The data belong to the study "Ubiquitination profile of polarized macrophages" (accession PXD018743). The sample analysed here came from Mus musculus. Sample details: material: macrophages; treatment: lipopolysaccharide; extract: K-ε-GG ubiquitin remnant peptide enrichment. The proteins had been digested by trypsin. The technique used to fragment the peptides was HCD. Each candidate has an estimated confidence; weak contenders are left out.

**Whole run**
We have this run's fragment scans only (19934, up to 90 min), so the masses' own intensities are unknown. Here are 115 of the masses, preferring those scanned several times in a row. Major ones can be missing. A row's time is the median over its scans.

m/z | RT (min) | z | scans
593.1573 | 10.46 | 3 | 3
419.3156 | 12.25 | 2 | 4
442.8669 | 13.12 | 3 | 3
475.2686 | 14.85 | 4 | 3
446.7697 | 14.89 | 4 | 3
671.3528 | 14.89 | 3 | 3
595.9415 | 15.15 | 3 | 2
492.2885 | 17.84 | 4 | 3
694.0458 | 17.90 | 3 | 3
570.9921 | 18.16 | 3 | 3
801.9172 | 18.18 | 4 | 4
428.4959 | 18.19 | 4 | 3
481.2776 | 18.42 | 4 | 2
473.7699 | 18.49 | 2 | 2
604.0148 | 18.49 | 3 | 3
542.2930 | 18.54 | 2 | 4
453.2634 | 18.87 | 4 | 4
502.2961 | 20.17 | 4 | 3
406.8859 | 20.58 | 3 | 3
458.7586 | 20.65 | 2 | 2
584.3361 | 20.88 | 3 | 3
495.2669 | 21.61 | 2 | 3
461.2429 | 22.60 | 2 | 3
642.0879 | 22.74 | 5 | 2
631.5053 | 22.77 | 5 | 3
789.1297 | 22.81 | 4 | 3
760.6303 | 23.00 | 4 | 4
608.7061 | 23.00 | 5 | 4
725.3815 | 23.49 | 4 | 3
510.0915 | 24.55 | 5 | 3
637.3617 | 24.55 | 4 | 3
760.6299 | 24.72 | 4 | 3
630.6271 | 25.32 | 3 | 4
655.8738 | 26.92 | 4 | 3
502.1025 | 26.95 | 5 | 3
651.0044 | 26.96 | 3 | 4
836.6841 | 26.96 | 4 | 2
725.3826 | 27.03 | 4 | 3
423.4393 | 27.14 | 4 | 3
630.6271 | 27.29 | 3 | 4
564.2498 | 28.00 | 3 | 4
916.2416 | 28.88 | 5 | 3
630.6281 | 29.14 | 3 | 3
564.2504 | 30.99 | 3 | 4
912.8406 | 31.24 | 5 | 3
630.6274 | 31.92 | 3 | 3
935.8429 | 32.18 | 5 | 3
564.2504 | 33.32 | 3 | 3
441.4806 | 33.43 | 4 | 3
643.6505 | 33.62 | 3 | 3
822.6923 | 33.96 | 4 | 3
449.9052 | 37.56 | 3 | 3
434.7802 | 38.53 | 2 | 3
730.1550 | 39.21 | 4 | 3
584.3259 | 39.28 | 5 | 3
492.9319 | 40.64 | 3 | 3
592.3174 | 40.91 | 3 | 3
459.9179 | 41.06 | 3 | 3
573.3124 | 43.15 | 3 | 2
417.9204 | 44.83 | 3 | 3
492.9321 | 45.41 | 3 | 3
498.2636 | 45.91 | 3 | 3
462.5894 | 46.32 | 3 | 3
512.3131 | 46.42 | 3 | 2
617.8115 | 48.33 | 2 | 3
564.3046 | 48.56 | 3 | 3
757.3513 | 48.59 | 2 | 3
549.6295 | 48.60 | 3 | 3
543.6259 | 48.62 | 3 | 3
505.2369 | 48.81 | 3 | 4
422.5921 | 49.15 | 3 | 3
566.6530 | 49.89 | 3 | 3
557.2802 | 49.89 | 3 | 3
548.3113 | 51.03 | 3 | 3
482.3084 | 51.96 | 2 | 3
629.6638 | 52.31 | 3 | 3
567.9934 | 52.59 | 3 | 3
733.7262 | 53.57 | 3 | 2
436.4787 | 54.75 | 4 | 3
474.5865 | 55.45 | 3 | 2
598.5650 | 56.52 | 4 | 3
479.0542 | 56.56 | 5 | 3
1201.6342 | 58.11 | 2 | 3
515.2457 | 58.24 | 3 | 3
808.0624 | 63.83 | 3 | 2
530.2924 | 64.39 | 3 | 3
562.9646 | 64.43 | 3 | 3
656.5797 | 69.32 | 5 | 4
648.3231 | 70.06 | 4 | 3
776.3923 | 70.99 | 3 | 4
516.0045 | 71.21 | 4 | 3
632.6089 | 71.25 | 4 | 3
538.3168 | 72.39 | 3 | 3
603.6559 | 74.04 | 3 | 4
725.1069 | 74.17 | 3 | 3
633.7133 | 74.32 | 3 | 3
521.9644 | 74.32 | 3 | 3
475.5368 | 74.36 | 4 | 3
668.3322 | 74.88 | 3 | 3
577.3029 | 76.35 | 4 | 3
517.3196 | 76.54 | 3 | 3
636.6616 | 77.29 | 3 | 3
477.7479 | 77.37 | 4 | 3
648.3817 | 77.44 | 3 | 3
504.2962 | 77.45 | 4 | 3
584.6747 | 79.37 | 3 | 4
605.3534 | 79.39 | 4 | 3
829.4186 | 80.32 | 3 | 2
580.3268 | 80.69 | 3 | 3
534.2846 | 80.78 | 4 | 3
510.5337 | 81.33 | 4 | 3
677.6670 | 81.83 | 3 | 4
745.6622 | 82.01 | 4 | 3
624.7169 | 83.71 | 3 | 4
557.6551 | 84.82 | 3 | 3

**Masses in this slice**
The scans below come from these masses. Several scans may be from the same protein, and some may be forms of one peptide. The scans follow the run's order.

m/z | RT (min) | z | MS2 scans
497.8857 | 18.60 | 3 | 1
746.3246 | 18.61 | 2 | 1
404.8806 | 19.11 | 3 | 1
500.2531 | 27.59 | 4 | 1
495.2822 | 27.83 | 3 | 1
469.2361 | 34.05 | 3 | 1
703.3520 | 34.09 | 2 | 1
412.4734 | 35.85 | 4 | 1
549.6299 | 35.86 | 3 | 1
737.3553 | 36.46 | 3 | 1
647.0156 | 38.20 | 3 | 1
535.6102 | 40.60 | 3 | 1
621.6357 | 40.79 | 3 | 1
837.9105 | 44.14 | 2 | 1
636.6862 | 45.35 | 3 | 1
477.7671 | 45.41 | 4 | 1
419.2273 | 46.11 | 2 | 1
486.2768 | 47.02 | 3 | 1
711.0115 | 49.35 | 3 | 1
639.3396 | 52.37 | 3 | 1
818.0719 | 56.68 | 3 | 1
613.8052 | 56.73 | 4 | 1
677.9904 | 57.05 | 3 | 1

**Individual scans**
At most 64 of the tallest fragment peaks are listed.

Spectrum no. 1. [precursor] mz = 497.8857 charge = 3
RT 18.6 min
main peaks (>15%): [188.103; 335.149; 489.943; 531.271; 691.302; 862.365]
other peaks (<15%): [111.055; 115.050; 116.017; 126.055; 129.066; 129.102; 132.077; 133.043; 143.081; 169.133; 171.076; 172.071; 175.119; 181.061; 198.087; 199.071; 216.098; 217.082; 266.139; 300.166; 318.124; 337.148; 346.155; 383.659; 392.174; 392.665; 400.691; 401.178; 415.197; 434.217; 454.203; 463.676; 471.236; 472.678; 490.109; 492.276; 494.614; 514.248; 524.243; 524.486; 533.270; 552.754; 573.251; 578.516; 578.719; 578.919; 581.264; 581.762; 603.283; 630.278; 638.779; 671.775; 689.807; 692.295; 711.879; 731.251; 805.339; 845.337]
Rank 1: NTDGK(gg)GNC(cam)PVC(cam)R
Probability: 0.99
From: Tripartite motif-containing protein 30A (Trim30a, P15533)
Ion assignments:
- C(cam) immonium, 133.04
- internal GN, 172.07
- y1, 175.12
- a2, 188.10
- b2-H2O, 198.09
- b2-NH3, 199.07
- b2, 216.10
- internal TD, 217.08
- y4^2, 266.14
- internal GK(gg), 300.17
- y2-NH3, 318.12
- y2, 335.15
- y5^2, 346.16
- b7-H2O^2, 392.17
- b7-NH3^2, 392.67
- b7^2, 401.18
- y3, 434.22
- b8-NH3^2, 472.68
- y4-NH3, 514.25
- y4, 531.27
- y8^2, 552.75
- y9^2, 581.26
- b5, 630.28
- y10^2, 638.78
- y5, 691.30
- y6, 805.34
- y7-NH3, 845.34
- y7, 862.37

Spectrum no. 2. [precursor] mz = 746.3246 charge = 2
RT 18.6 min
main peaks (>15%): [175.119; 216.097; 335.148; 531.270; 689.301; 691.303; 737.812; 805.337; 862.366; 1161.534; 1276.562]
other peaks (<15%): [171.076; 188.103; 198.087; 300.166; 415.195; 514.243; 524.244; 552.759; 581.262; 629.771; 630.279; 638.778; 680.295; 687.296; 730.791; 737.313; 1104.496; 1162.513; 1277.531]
Same neutral mass as scan 1, in a different charge state and at about the same time. Recurring here: scan 1's y2, y4, y5, y6, y7, y8^2, y9^2 and y10^2.
Rank 1: NTDGK(gg)GNC(cam)PVC(cam)R
Probability: 0.99
From: Tripartite motif-containing protein 30A (Trim30a, P15533)
Ion assignments:
- y1, 175.12
- a2, 188.10
- b2-H2O, 198.09
- b2, 216.10
- internal GK(gg), 300.17
- y2, 335.15
- internal DGK(gg), 415.20
- y4-NH3, 514.24
- y4, 531.27
- y8^2, 552.76
- y9^2, 581.26
- y10-H2O^2, 629.77
- b5, 630.28
- y10^2, 638.78
- y11-H2O^2, 680.30
- b6, 687.30
- y11^2, 689.30
- y5, 691.30
- precursor-H2O^2, 737.31
- precursor-NH3^2, 737.81
- y6, 805.34
- y7, 862.37
- y8, 1104.50
- y9, 1161.53
- y10, 1276.56

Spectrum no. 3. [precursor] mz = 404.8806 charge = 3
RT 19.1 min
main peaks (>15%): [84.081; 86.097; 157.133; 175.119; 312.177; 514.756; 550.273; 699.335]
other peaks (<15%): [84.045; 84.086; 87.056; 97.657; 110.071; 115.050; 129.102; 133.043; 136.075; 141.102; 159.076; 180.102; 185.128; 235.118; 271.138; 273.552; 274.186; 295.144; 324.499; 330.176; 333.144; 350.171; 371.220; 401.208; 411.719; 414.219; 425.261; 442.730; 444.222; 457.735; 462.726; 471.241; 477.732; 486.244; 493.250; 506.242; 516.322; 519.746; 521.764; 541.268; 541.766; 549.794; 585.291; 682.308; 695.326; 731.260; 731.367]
Rank 1: no confident match

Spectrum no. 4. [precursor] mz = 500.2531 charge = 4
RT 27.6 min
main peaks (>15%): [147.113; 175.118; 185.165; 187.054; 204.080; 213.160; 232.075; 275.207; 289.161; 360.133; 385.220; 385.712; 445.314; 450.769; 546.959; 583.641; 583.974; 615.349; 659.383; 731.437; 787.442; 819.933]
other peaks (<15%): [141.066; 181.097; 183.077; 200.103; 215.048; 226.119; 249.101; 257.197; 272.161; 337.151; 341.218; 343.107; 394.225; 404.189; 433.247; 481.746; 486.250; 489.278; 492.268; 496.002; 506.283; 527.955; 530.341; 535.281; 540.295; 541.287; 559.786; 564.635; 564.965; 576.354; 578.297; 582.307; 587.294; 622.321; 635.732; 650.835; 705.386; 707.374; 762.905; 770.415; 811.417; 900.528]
Rank 1: C(cam)AQPQLHSK(gg)EEMGIKK
Probability: 0.99
From: Tripartite motif-containing protein 30A (Trim30a, P15533)
Ion assignments:
- y1, 147.11
- a2, 204.08
- b2, 232.08
- y2-H2O, 257.20
- y2, 275.21
- b3-NH3, 343.11
- b3, 360.13
- y4, 445.31
- y13^3, 546.96
- y5, 576.35
- y9^2, 582.31
- y10^2, 650.84
- y11^2, 707.37
- y13-NH3^2, 811.42
- y13^2, 819.93

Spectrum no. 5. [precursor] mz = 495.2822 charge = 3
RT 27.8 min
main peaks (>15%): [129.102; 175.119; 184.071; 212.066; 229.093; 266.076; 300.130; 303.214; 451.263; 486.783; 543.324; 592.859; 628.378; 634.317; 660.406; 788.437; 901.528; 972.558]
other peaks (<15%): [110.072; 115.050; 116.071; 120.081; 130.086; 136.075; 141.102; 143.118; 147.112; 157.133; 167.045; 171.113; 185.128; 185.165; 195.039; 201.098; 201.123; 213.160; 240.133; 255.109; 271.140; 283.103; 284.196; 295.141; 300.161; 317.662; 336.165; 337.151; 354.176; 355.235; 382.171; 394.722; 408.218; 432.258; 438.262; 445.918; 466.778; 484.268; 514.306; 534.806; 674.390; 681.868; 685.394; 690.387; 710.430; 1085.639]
Rank 1: NNAVIAINK(gg)EKR
Probability: 0.99
From: Tripartite motif-containing protein 30A (Trim30a, P15533)
Ion assignments:
- internal AV-CO, 143.12
- internal IA-CO, 157.13
- internal AV, 171.11
- y1, 175.12
- internal IA, 185.13
- internal VI-CO, 185.17
- a2, 201.10
- b2-NH3, 212.07
- internal VI, 213.16
- b2, 229.09
- b3-NH3, 283.10
- internal AVI, 284.20
- b3, 300.13
- y2, 303.21
- internal AVIA, 355.24
- b4-NH3, 382.17
- y5^2, 394.72
- y3, 432.26
- y6^2, 451.26
- y7^2, 486.78
- y8-NH3^2, 534.81
- y8^2, 543.32
- y9^2, 592.86
- y10^2, 628.38
- y4, 674.39
- y11^2, 685.39
- y5, 788.44
- y6, 901.53
- y7, 972.56
- y8, 1085.64

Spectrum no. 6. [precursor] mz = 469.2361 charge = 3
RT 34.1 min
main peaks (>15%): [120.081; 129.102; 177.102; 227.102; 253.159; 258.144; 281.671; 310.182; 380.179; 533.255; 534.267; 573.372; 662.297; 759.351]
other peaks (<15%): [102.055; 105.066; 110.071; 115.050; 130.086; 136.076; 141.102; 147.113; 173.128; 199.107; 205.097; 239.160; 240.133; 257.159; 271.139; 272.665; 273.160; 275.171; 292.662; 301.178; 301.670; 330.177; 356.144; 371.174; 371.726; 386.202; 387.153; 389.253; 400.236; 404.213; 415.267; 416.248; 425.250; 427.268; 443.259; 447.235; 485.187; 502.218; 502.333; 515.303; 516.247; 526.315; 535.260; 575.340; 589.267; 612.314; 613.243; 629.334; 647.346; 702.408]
Rank 1: GFK(gg)SIPEEEQK
Probability: 0.99
From: Tripartite motif-containing protein 30A (Trim30a, P15533)
Ion assignments:
- E immonium, 102.06
- F immonium, 120.08
- y1-H2O, 129.10
- y1-NH3, 130.09
- y1, 147.11
- a2, 177.10
- internal PE-CO, 199.11
- b2, 205.10
- internal PE, 227.10
- y2-H2O, 257.16
- y2-NH3, 258.14
- y2, 275.17
- internal K(gg)S, 330.18
- internal PEE, 356.14
- y6-H2O^2, 371.17
- y6^2, 380.18
- y3-H2O, 386.20
- internal EEQ, 387.15
- y3, 404.21
- internal K(gg)SI-H2O, 425.25
- internal K(gg)SI, 443.26
- b3, 447.24
- internal PEEE, 485.19
- y4, 533.26
- b4, 534.27
- internal PEEEQ, 613.24
- b5-H2O, 629.33
- b5, 647.35
- y5, 662.30
- y6, 759.35

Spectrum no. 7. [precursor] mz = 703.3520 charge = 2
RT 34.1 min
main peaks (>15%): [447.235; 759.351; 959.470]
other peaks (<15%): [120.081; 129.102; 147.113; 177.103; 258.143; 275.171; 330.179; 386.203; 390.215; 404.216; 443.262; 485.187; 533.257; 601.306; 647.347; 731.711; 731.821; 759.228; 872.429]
The same neutral mass as scan 6, in a different charge state and at about the same time. Recurring here: scan 6's b3, b5, y1, y2, y3, y4 and y6.
Rank 1: GFK(gg)SIPEEEQK
Probability: 0.99
From: Tripartite motif-containing protein 30A (Trim30a, P15533)
Ion assignments:
- F immonium, 120.08
- y1-H2O, 129.10
- y1, 147.11
- a2, 177.10
- y2-NH3, 258.14
- y2, 275.17
- internal K(gg)S, 330.18
- y3-H2O, 386.20
- internal FK(gg), 390.22
- y3, 404.22
- internal K(gg)SI, 443.26
- b3, 447.24
- internal PEEE, 485.19
- y4, 533.26
- y9^2, 601.31
- b5, 647.35
- y6, 759.35
- y7, 872.43
- y8, 959.47

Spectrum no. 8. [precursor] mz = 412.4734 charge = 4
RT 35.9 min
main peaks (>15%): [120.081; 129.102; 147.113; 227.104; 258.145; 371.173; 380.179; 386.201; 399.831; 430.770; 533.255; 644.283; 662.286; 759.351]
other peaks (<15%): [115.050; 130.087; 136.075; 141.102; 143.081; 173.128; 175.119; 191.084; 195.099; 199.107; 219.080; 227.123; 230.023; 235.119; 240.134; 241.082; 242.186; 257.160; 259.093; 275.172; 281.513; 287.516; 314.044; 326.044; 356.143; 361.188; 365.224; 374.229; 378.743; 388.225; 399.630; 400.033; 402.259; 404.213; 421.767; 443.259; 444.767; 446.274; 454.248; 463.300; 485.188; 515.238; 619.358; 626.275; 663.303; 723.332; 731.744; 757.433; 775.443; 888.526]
Relative to scan 7, the neutral mass is about 241.18 Da heavier. Shared peaks include that scan's y1, y2, y3, y4 and y6. Shifted by that mass: scan 7's b5 to 888.53 (b7 here).
Rank 1: LKGFK(gg)SIPEEEQK
Probability: 0.98
From: Tripartite motif-containing protein 30A (Trim30a, P15533)
Ion assignments:
- F immonium, 120.08
- y1-H2O, 129.10
- y1-NH3, 130.09
- b3-H2O^2, 141.10
- y1, 147.11
- internal PE-CO, 199.11
- internal PE, 227.10
- internal EE-H2O, 241.08
- b2, 242.19
- y2-H2O, 257.16
- y2-NH3, 258.15
- internal EE, 259.09
- y2, 275.17
- internal PEE, 356.14
- y6-H2O^2, 371.17
- y6^2, 380.18
- y3-H2O, 386.20
- b6^2, 388.23
- y3, 404.21
- internal K(gg)SI, 443.26
- b7^2, 444.77
- b4, 446.27
- internal PEEE, 485.19
- y4, 533.26
- y5-H2O, 644.28
- b6-H2O, 757.43
- y6, 759.35
- b6, 775.44
- b7, 888.53

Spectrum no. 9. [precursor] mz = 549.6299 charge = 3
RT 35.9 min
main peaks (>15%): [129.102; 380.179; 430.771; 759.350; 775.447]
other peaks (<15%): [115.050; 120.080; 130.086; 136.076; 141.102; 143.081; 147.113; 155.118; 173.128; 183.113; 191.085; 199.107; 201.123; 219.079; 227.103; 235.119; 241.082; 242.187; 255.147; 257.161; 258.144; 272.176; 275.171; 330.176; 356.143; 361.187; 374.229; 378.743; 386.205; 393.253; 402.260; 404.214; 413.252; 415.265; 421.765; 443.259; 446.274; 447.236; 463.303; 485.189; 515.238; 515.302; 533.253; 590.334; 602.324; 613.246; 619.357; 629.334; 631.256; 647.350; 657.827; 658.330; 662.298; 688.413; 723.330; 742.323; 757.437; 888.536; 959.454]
The same neutral mass as scan 8, at another charge and at about the same time. Shared peaks include scan 8's b6, b7, y1, y2, y3, y4, y6 and y6^2.
Rank 1: LKGFK(gg)SIPEEEQK
Probability: 0.99
From: Tripartite motif-containing protein 30A (Trim30a, P15533)
Ion assignments:
- F immonium, 120.08
- y1-H2O, 129.10
- y1-NH3, 130.09
- b3-H2O^2, 141.10
- y1, 147.11
- internal SI-CO, 173.13
- internal SI-H2O, 183.11
- internal PE-CO, 199.11
- internal SI, 201.12
- internal PE, 227.10
- b2, 242.19
- y2-H2O, 257.16
- y2-NH3, 258.14
- y2, 275.17
- internal K(gg)S, 330.18
- internal PEE, 356.14
- y6^2, 380.18
- y3-H2O, 386.21
- y3, 404.21
- internal K(gg)SI, 443.26
- b4, 446.27
- internal GFK(gg), 447.24
- internal PEEE, 485.19
- y4, 533.25
- internal PEEEQ, 613.25
- y5, 662.30
- b5, 688.41
- y6-NH3, 742.32
- b6-H2O, 757.44
- y6, 759.35
- b6, 775.45
- b7, 888.54

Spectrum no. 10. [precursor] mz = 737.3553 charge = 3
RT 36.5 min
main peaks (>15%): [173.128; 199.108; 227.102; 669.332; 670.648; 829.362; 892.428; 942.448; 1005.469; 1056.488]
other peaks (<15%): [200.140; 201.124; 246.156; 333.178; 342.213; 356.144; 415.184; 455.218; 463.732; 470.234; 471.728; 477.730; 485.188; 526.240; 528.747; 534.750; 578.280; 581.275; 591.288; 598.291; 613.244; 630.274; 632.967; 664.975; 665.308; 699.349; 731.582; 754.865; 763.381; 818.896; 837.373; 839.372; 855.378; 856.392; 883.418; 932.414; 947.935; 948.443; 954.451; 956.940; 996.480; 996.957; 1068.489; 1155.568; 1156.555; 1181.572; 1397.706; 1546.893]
Rank 1: SIPEEEQK(gg)VNIC(cam)AQHGEK
Probability: 0.99
From: Tripartite motif-containing protein 30A (Trim30a, P15533)
Ion assignments:
- a2, 173.13
- internal PE-CO, 199.11
- b2, 201.12
- internal PE, 227.10
- y3, 333.18
- internal K(gg)V, 342.21
- internal PEE, 356.14
- y7^2, 415.18
- y4, 470.23
- y8^2, 471.73
- internal PEEE, 485.19
- y9^2, 528.75
- y10^2, 578.28
- y5-NH3, 581.28
- y5, 598.29
- internal PEEEQ, 613.24
- y6, 669.33
- y16^3, 670.65
- y11^2, 699.35
- y12-NH3^2, 754.87
- y12^2, 763.38
- y13-H2O^2, 818.90
- y7, 829.36
- y14-H2O^2, 883.42
- y14^2, 892.43
- y8, 942.45
- y15-H2O^2, 947.94
- y15-NH3^2, 948.44
- y15^2, 956.94
- y16-H2O^2, 996.48
- y16-NH3^2, 996.96
- y16^2, 1005.47
- y9, 1056.49
- y10, 1155.57
- y11, 1397.71

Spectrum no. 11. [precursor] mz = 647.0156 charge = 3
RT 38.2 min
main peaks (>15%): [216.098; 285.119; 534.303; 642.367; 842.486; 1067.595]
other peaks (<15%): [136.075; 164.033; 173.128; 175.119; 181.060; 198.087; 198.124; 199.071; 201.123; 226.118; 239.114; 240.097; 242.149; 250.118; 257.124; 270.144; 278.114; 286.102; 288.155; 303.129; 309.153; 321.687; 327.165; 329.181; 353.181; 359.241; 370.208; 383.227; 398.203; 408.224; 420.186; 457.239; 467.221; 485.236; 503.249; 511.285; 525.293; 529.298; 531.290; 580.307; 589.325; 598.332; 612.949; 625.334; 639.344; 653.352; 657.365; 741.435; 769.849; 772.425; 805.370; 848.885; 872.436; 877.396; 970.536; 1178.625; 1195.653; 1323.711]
Rank 1: SQSLSLQQPQTVPQK(gg)R
Probability: 0.99
From: Tripartite motif-containing protein 30A (Trim30a, P15533)
Ion assignments:
- internal SL-CO, 173.13
- y1, 175.12
- b2-H2O, 198.09
- internal QP-CO, 198.12
- b2-NH3, 199.07
- internal SL, 201.12
- b2, 216.10
- internal QP, 226.12
- internal LQ, 242.15
- internal QQ, 257.12
- internal SLS-H2O, 270.14
- b3-H2O, 285.12
- b3-NH3, 286.10
- internal SLS, 288.16
- b3, 303.13
- internal PQT-H2O, 309.15
- y4^2, 321.69
- internal PQT, 327.17
- internal QSL, 329.18
- internal LQQ, 370.21
- b4-H2O, 398.20
- internal SLQQ, 457.24
- b5-H2O, 485.24
- b5, 503.25
- y8-H2O^2, 525.29
- y8^2, 534.30
- y9-H2O^2, 589.33
- y9^2, 598.33
- y4, 642.37
- y10-H2O^2, 653.35
- y5, 741.44
- y6, 842.49
- y7, 970.54
- y8, 1067.60
- y9-NH3, 1178.63
- y9, 1195.65
- y10, 1323.71

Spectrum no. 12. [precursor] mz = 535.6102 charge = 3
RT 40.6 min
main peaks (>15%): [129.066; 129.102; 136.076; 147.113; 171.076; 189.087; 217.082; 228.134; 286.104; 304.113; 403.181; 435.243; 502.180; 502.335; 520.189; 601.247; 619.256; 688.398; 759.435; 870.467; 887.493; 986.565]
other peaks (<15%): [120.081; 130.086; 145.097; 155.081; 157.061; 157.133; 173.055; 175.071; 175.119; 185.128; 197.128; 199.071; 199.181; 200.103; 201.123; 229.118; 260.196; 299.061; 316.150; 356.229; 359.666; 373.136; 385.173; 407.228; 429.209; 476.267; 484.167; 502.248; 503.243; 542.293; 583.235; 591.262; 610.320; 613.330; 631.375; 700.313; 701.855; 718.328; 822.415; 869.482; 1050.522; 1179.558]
Rank 1: TDSSEVVQAGEK(gg)LK
Probability: 0.99
From: E3 ubiquitin-protein ligase UHRF1 (Uhrf1, Q8VDF2)
Ion assignments:
- internal AG, 129.07
- y1-H2O, 129.10
- y1-NH3, 130.09
- y1, 147.11
- internal SS-H2O, 157.06
- internal SS, 175.07
- a2, 189.09
- b2-H2O, 199.07
- internal QA, 200.10
- internal EV-CO, 201.12
- b2, 217.08
- internal VQ, 228.13
- internal EV, 229.12
- y2, 260.20
- b3-H2O, 286.10
- b3, 304.11
- internal SEV, 316.15
- internal K(gg)L, 356.23
- b4-H2O, 373.14
- internal SSEV, 403.18
- internal GEK(gg), 429.21
- y7-H2O^2, 435.24
- b5-H2O, 502.18
- y3, 502.34
- b5, 520.19
- internal GEK(gg)L, 542.29
- a6, 591.26
- b6-H2O, 601.25
- b6, 619.26
- y4, 631.38
- y5, 688.40
- b7-H2O, 700.31
- b7, 718.33
- y6, 759.44
- y7-H2O, 869.48
- y7-NH3, 870.47
- y7, 887.49
- y8, 986.57

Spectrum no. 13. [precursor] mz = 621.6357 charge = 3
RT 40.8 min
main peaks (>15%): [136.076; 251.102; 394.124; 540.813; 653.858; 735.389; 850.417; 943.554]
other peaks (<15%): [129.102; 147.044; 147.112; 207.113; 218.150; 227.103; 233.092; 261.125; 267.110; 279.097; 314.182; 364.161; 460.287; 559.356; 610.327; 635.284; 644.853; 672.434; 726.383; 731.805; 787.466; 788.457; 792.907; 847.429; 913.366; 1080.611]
Rank 1: YDDYPEHGVDIVK(gg)AK
Probability: 0.99
From: E3 ubiquitin-protein ligase UHRF1 (Uhrf1, Q8VDF2)
Ion assignments:
- y1-H2O, 129.10
- Y immonium, 136.08
- y1, 147.11
- y2, 218.15
- internal PE, 227.10
- a2, 251.10
- internal YP, 261.13
- internal EH, 267.11
- b2, 279.10
- internal K(gg)A, 314.18
- internal PEH, 364.16
- b3, 394.12
- y3, 460.29
- y9^2, 540.81
- y4, 559.36
- y11-H2O^2, 644.85
- y11^2, 653.86
- y5, 672.43
- y12-H2O^2, 726.38
- y12^2, 735.39
- y6, 787.47
- y13^2, 792.91
- y14^2, 850.42
- y8, 943.55
- y9, 1080.61

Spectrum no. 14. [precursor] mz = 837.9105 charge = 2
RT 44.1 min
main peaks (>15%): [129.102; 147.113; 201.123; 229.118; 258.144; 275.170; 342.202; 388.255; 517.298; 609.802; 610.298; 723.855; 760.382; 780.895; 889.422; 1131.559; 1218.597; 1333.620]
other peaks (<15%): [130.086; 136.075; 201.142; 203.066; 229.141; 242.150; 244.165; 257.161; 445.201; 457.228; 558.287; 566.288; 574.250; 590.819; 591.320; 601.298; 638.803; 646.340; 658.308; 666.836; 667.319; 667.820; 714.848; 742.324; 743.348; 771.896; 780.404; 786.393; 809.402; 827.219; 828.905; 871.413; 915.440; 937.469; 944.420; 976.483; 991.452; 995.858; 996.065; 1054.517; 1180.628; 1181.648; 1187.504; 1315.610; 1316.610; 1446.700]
Rank 1: DLLDSK(gg)ENEELQK
Probability: 0.99
From: Tripartite motif-containing protein 30A (Trim30a, P15533)
Ion assignments:
- y1-H2O, 129.10
- y1-NH3, 130.09
- y1, 147.11
- a2, 201.12
- internal DS, 203.07
- b2, 229.12
- internal LQ, 242.15
- y2-H2O, 257.16
- y2-NH3, 258.14
- y2, 275.17
- b3, 342.20
- y3, 388.26
- internal DSK(gg), 445.20
- b4, 457.23
- y4, 517.30
- internal LDSK(gg), 558.29
- y8^2, 566.29
- internal DSK(gg)E, 574.25
- y9^2, 609.80
- y9^2 isotope, 610.30
- y5, 646.34
- y10-H2O^2, 658.31
- y10^2, 667.32
- y10^2 isotope, 667.82
- y11-H2O^2, 714.85
- y11^2, 723.86
- y6, 760.38
- y12^2, 780.40
- b6, 786.39
- precursor-H2O^2, 828.91
- y7-H2O, 871.41
- y7, 889.42
- b7, 915.44
- y8, 1131.56
- y9, 1218.60
- y10-H2O, 1315.61
- y10-H2O isotope, 1316.61
- y10, 1333.62
- y11, 1446.70

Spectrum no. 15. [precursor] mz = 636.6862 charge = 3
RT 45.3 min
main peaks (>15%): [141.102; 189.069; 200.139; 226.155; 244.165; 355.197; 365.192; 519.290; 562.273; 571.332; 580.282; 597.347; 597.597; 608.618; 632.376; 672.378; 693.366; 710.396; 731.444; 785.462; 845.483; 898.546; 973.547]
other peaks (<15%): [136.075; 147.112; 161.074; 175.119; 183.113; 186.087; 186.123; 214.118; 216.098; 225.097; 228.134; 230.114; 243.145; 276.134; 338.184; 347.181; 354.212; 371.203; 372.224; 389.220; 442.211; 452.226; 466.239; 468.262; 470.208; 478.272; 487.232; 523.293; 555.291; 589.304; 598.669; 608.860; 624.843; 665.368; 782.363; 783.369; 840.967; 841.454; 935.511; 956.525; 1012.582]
Rank 1: NLHSQIK(gg)QNVLFQPK
Probability: 0.99
From: Tripartite motif-containing protein 30A (Trim30a, P15533)
Ion assignments:
- y1, 147.11
- internal NV-CO, 186.12
- a2, 200.14
- internal NV, 214.12
- internal SQ, 216.10
- internal HS, 225.10
- y2-H2O, 226.16
- b2, 228.13
- y2, 244.17
- internal FQ, 276.13
- b6-H2O^2, 338.18
- b6^2, 347.18
- y3-H2O, 354.21
- y3-NH3, 355.20
- b3, 365.19
- internal K(gg)Q, 371.20
- y3, 372.22
- internal LFQ, 389.22
- b4, 452.23
- internal LHSQ, 466.24
- b7^2, 468.26
- y4, 519.29
- b5-H2O, 562.27
- b5, 580.28
- b9^2, 589.30
- y14^3, 598.67
- y5, 632.38
- a6, 665.37
- b6, 693.37
- y6, 731.44
- y13^2, 840.97
- y7, 845.48
- b7, 935.51
- y8-NH3, 956.53
- y8, 973.55

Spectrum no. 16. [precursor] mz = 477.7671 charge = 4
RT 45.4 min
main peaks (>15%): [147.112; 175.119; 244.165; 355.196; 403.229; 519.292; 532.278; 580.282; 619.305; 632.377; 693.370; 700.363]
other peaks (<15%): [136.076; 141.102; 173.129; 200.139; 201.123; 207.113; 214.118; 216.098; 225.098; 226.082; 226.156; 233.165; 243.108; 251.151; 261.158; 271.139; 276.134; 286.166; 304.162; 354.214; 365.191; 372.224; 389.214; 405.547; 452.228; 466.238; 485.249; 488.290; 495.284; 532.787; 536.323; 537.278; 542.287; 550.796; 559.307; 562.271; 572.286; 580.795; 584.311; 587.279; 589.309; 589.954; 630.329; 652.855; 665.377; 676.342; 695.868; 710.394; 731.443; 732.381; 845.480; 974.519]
The same neutral mass as scan 15, in a different charge state and at about the same time. Recurring here: that scan's b9^2, y1, y2, y3, y4, y5, y6 and y7.
Rank 1: NLHSQIK(gg)QNVLFQPK
Probability: 0.99
From: Tripartite motif-containing protein 30A (Trim30a, P15533)
Ion assignments:
- y1, 147.11
- a2, 200.14
- internal NV, 214.12
- internal SQ, 216.10
- internal HS, 225.10
- y2-H2O, 226.16
- internal LF-CO, 233.17
- internal QN, 243.11
- y2, 244.17
- internal LH, 251.15
- internal LF, 261.16
- internal FQ, 276.13
- y3-H2O, 354.21
- b8^3, 355.20
- b3, 365.19
- y3, 372.22
- b4, 452.23
- internal LHSQ, 466.24
- internal K(gg)QN, 485.25
- internal VLFQ, 488.29
- y4, 519.29
- b8^2, 532.28
- b5-H2O, 562.27
- b5, 580.28
- b9-NH3^2, 580.80
- internal K(gg)QNV, 584.31
- b9^2, 589.31
- b10-NH3^2, 630.33
- y5, 632.38
- b6-NH3, 676.34
- b6, 693.37
- y6, 731.44
- y7, 845.48

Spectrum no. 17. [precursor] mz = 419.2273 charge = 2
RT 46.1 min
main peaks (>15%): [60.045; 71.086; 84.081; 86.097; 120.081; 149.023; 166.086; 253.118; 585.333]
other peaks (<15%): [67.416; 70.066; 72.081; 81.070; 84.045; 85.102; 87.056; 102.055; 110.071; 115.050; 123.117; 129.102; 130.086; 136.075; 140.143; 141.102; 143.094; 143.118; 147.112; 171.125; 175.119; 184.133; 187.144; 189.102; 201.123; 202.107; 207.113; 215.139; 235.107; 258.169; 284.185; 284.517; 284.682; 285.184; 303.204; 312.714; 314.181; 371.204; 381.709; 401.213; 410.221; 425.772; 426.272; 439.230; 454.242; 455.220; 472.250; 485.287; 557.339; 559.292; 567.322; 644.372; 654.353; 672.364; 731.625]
Rank 1: K(gg)AGTLSF
Probability: 0.99
From: Tripartite motif-containing protein 30A (Trim30a, P15533)
Ion assignments:
- S immonium, 60.05
- L/I immonium, 86.10
- F immonium, 120.08
- y1, 166.09
- internal TL-CO, 187.14
- internal LS, 201.12
- internal TL, 215.14
- y2-H2O, 235.11
- y2, 253.12
- b2, 314.18
- b3, 371.20
- precursor-H2O^2, 410.22
- b4-H2O, 454.24
- b4-NH3, 455.22
- b4, 472.25
- a5, 557.34
- b5-H2O, 567.32
- b5, 585.33
- a6, 644.37
- b6-H2O, 654.35
- b6, 672.36

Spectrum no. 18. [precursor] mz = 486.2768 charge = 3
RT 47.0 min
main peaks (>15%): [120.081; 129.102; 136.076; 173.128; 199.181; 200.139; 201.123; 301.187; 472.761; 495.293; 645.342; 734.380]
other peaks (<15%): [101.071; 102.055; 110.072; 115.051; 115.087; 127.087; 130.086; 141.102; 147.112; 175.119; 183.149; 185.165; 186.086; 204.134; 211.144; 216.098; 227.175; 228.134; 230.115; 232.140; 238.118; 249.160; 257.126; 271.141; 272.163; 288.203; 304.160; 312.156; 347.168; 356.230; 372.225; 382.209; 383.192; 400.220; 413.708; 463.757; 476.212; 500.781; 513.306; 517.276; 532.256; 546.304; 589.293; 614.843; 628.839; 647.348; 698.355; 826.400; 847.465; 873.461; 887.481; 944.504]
Rank 1: QSLALPLSTK(gg)ER
Probability: 0.99
From: E3 ubiquitin-protein ligase UHRF1 (Uhrf1, Q8VDF2)
Ion assignments:
- a1, 101.07
- E immonium, 102.06
- y1, 175.12
- b2, 216.10
- internal SLA, 272.16
- a3, 301.19
- y2, 304.16
- b3-NH3, 312.16
- a4, 372.23
- b4-H2O, 382.21
- b4-NH3, 383.19
- b4, 400.22
- y7-H2O^2, 463.76
- y7^2, 472.76
- b5-H2O, 495.29
- b5, 513.31
- y3, 546.30
- y4, 647.35
- y5, 734.38
- y6, 847.47

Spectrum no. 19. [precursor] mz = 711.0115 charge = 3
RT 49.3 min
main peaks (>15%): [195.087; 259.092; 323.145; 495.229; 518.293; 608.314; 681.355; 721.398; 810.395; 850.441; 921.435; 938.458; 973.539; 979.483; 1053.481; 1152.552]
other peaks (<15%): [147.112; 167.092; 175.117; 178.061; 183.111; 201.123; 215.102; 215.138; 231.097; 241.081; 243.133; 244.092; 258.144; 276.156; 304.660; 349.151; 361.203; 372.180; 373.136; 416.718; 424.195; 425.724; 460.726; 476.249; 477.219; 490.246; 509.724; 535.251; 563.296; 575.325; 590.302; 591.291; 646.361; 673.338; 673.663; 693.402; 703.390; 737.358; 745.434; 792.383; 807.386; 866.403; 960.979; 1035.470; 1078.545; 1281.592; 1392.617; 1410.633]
Rank 1: GHQTALIEEVDQEYK(gg)EK
Probability: 0.99
From: Tripartite motif-containing protein 30A (Trim30a, P15533)
Ion assignments:
- y1, 147.11
- a2, 167.09
- b2, 195.09
- internal VD, 215.10
- internal IE-CO, 215.14
- internal EE-CO, 231.10
- internal EE-H2O, 241.08
- internal IE, 243.13
- internal DQ, 244.09
- y2-H2O, 258.14
- internal EE, 259.09
- y2, 276.16
- b6^2, 304.66
- b3, 323.15
- b7^2, 361.20
- internal DQE, 373.14
- b8-H2O^2, 416.72
- b4, 424.20
- b8^2, 425.72
- y6-H2O^2, 460.73
- b5-H2O, 477.22
- b9^2, 490.25
- b5, 495.23
- y3, 518.29
- internal EYK(gg), 535.25
- b6-H2O, 590.30
- b6-NH3, 591.29
- b6, 608.31
- y4, 681.36
- a7, 693.40
- b7-H2O, 703.39
- b7, 721.40
- y5-H2O, 792.38
- y5, 810.40
- b8, 850.44
- y6-NH3, 921.44
- y6, 938.46
- b9, 979.48
- y7-H2O, 1035.47
- y7, 1053.48
- b10, 1078.55
- y8, 1152.55
- y9, 1281.59
- y10-H2O, 1392.62
- y10, 1410.63

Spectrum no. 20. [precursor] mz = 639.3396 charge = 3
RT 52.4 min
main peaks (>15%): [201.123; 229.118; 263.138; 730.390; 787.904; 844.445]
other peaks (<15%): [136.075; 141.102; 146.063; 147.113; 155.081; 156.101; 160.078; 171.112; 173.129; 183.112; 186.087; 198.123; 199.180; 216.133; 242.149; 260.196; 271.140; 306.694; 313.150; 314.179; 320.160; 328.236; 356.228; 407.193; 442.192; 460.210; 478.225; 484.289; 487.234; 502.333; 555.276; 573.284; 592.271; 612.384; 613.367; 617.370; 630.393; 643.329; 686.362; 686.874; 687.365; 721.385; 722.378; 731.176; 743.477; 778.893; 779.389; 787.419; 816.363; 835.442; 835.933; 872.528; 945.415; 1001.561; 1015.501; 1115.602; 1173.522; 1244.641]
Relative to scan 14, this peptide measures about 241.19 Da heavier. The peaks in common include scan 14's b2 and y1. Shifted by that mass, divided by the ion's charge: scan 14's y6 to 1001.56 (y7 here), y8^2 to 686.87 (y10^2 here), y9^2 to 730.39 (y11^2 here), y10^2 to 787.90 (y12^2 here), y11^2 to 844.45 (y13^2 here).
Rank 1: DLLDSKENEELQK(gg)LK
Probability: 0.99
From: Tripartite motif-containing protein 30A (Trim30a, P15533)
Ion assignments:
- y1, 147.11
- internal SK-H2O, 198.12
- a2, 201.12
- internal SK, 216.13
- b2, 229.12
- internal LQ, 242.15
- y2, 260.20
- internal K(gg)L-CO, 328.24
- internal K(gg)L, 356.23
- internal LQK(gg), 484.29
- y3, 502.33
- y4-H2O, 612.38
- y4-NH3, 613.37
- y4, 630.39
- y10^2, 686.87
- y11-H2O^2, 721.39
- y11^2, 730.39
- y5, 743.48
- y12-H2O^2, 778.89
- y12-NH3^2, 779.39
- y12^2, 787.90
- y13-H2O^2, 835.44
- y13-NH3^2, 835.93
- y13^2, 844.45
- y7, 1001.56
- y8, 1115.60
- b10, 1173.52
- y9, 1244.64

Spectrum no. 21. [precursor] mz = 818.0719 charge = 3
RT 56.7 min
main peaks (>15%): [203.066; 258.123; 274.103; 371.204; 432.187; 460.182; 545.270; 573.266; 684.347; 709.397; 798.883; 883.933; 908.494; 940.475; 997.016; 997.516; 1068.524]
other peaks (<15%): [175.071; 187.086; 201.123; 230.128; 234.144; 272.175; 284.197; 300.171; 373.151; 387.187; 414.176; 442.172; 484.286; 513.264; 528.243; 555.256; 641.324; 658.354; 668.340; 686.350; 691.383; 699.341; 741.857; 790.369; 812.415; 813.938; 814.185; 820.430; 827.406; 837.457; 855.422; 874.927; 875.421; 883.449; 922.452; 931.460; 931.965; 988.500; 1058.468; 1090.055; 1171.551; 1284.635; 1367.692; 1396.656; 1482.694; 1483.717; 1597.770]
Rank 1: SDAWLLGLNDGK(gg)C(cam)AQPQLHSK
Probability: 0.99
From: Tripartite motif-containing protein 30A (Trim30a, P15533)
Ion assignments:
- a2, 175.07
- b2, 203.07
- internal AW-CO, 230.13
- y2, 234.14
- internal AW, 258.12
- internal WL-CO, 272.18
- b3, 274.10
- internal LLG, 284.20
- internal WL, 300.17
- y3, 371.20
- internal DAW, 373.15
- a4, 432.19
- b4-H2O, 442.17
- b4, 460.18
- y4, 484.29
- a5, 545.27
- b5-H2O, 555.26
- b5, 573.27
- a6, 658.35
- b6-H2O, 668.34
- y11^2, 684.35
- b6, 686.35
- y6-H2O, 691.38
- y6, 709.40
- y12^2, 741.86
- y13-NH3^2, 790.37
- y13^2, 798.88
- y7-NH3, 820.43
- y7, 837.46
- y14^2, 855.42
- y15-H2O^2, 874.93
- y15-NH3^2, 875.42
- y15^2, 883.93
- y8, 908.49
- y16-H2O^2, 931.46
- y16-NH3^2, 931.97
- y16^2, 940.48
- y17-NH3^2, 988.50
- y17^2, 997.02
- y17^2 isotope, 997.52
- y9, 1068.52
- y18^2, 1090.06
- y11, 1367.69

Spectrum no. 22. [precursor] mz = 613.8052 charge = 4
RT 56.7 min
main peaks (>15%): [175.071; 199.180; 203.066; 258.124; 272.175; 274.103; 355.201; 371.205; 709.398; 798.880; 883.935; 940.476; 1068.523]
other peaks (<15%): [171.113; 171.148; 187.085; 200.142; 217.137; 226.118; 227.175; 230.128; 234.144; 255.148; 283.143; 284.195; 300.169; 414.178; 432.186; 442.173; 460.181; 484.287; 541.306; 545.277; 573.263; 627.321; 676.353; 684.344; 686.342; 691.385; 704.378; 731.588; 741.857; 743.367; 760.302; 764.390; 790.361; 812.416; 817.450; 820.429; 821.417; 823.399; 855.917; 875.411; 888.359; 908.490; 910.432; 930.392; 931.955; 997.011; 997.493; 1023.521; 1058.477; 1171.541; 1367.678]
The same neutral mass as scan 21, in a different charge state and at about the same time. Recurring here: scan 21's y9, y11, y11^2, y12^2, y13^2, y15^2, y16^2 and y17^2.
Rank 1: SDAWLLGLNDGK(gg)C(cam)AQPQLHSK
Probability: 0.99
From: Tripartite motif-containing protein 30A (Trim30a, P15533)
Ion assignments:
- internal LG, 171.11
- a2, 175.07
- internal LL-CO, 199.18
- b2, 203.07
- internal QP, 226.12
- internal LL, 227.18
- internal AW-CO, 230.13
- y2, 234.14
- internal AW, 258.12
- internal WL-CO, 272.18
- b3, 274.10
- internal LLG, 284.20
- internal WL, 300.17
- y6^2, 355.20
- y3, 371.21
- a4, 432.19
- b4-H2O, 442.17
- b4, 460.18
- y4, 484.29
- b5, 573.26
- y16^3, 627.32
- y11^2, 684.34
- b6, 686.34
- y6-H2O, 691.39
- y6, 709.40
- y12^2, 741.86
- b7, 743.37
- y13-NH3^2, 790.36
- y13^2, 798.88
- y7-NH3, 820.43
- y15-NH3^2, 875.41
- y15^2, 883.94
- y8, 908.49
- y16-NH3^2, 931.96
- y16^2, 940.48
- y17^2, 997.01
- y9, 1068.52
- y11, 1367.68

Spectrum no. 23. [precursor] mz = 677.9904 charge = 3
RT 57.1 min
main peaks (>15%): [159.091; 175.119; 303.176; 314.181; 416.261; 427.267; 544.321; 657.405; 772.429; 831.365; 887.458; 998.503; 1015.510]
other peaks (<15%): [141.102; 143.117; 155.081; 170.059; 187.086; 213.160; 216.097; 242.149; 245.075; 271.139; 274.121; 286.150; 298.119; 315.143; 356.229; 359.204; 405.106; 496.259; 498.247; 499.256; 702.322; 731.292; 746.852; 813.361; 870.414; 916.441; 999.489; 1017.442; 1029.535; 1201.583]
Rank 1: AK(gg)IC(cam)DEWQDDLQLQR
Probability: 0.99
From: Tripartite motif-containing protein 30A (Trim30a, P15533)
Ion assignments:
- W immonium, 159.09
- y1, 175.12
- internal LQ, 242.15
- internal DE, 245.08
- internal IC(cam), 274.12
- y2-NH3, 286.15
- y2, 303.18
- b2, 314.18
- internal WQ, 315.14
- internal K(gg)I, 356.23
- internal C(cam)DE, 405.11
- y3, 416.26
- b3, 427.27
- y8-H2O^2, 499.26
- y4, 544.32
- y5, 657.41
- b5, 702.32
- y6, 772.43
- b6-H2O, 813.36
- b6, 831.37
- y7, 887.46
- y8, 1015.51
- b7, 1017.44
- y9, 1201.58

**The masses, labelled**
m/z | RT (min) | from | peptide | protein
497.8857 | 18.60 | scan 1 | NTDGK(gg)GNC(cam)PVC(cam)R | Trim30a
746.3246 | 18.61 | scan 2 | NTDGK(gg)GNC(cam)PVC(cam)R | Trim30a
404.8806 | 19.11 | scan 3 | unknown | -
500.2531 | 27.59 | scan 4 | C(cam)AQPQLHSK(gg)EEMGIKK | Trim30a
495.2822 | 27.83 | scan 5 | NNAVIAINK(gg)EKR | Trim30a
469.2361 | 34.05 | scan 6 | GFK(gg)SIPEEEQK | Trim30a
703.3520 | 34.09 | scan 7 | GFK(gg)SIPEEEQK | Trim30a
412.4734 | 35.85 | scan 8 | LKGFK(gg)SIPEEEQK | Trim30a
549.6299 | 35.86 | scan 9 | LKGFK(gg)SIPEEEQK | Trim30a
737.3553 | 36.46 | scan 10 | SIPEEEQK(gg)VNIC(cam)AQHGEK | Trim30a
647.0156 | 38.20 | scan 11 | SQSLSLQQPQTVPQK(gg)R | Trim30a
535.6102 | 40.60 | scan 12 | TDSSEVVQAGEK(gg)LK | Uhrf1
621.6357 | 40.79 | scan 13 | YDDYPEHGVDIVK(gg)AK | Uhrf1
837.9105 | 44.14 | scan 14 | DLLDSK(gg)ENEELQK | Trim30a
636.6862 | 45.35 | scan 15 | NLHSQIK(gg)QNVLFQPK | Trim30a
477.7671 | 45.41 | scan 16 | NLHSQIK(gg)QNVLFQPK | Trim30a
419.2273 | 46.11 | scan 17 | K(gg)AGTLSF | Trim30a
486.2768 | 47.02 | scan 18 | QSLALPLSTK(gg)ER | Uhrf1
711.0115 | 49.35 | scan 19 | GHQTALIEEVDQEYK(gg)EK | Trim30a
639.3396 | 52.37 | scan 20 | DLLDSKENEELQK(gg)LK | Trim30a
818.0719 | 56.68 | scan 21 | SDAWLLGLNDGK(gg)C(cam)AQPQLHSK | Trim30a
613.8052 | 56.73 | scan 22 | SDAWLLGLNDGK(gg)C(cam)AQPQLHSK | Trim30a
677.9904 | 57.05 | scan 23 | AK(gg)IC(cam)DEWQDDLQLQR | Trim30a

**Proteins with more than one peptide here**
- Scans 1, 2, 4, 5, 6, 7, 8, 9, 10, 11, 14, 15, 16, 17, 19, 20, 21, 22 and 23: 14 peptides of Tripartite motif-containing protein 30A (Trim30a, P15533). These scans cover residues 48-59, 80-102, 126-142, 154-168, 191-205, 258-273, 308-319, 359-401 and 448-454 of its 496 residues.
- Scans 12, 13 and 18: 3 peptides of E3 ubiquitin-protein ligase UHRF1 (Uhrf1, Q8VDF2). These scans cover residues 75-86, 184-198 and 370-383 of its 782 residues.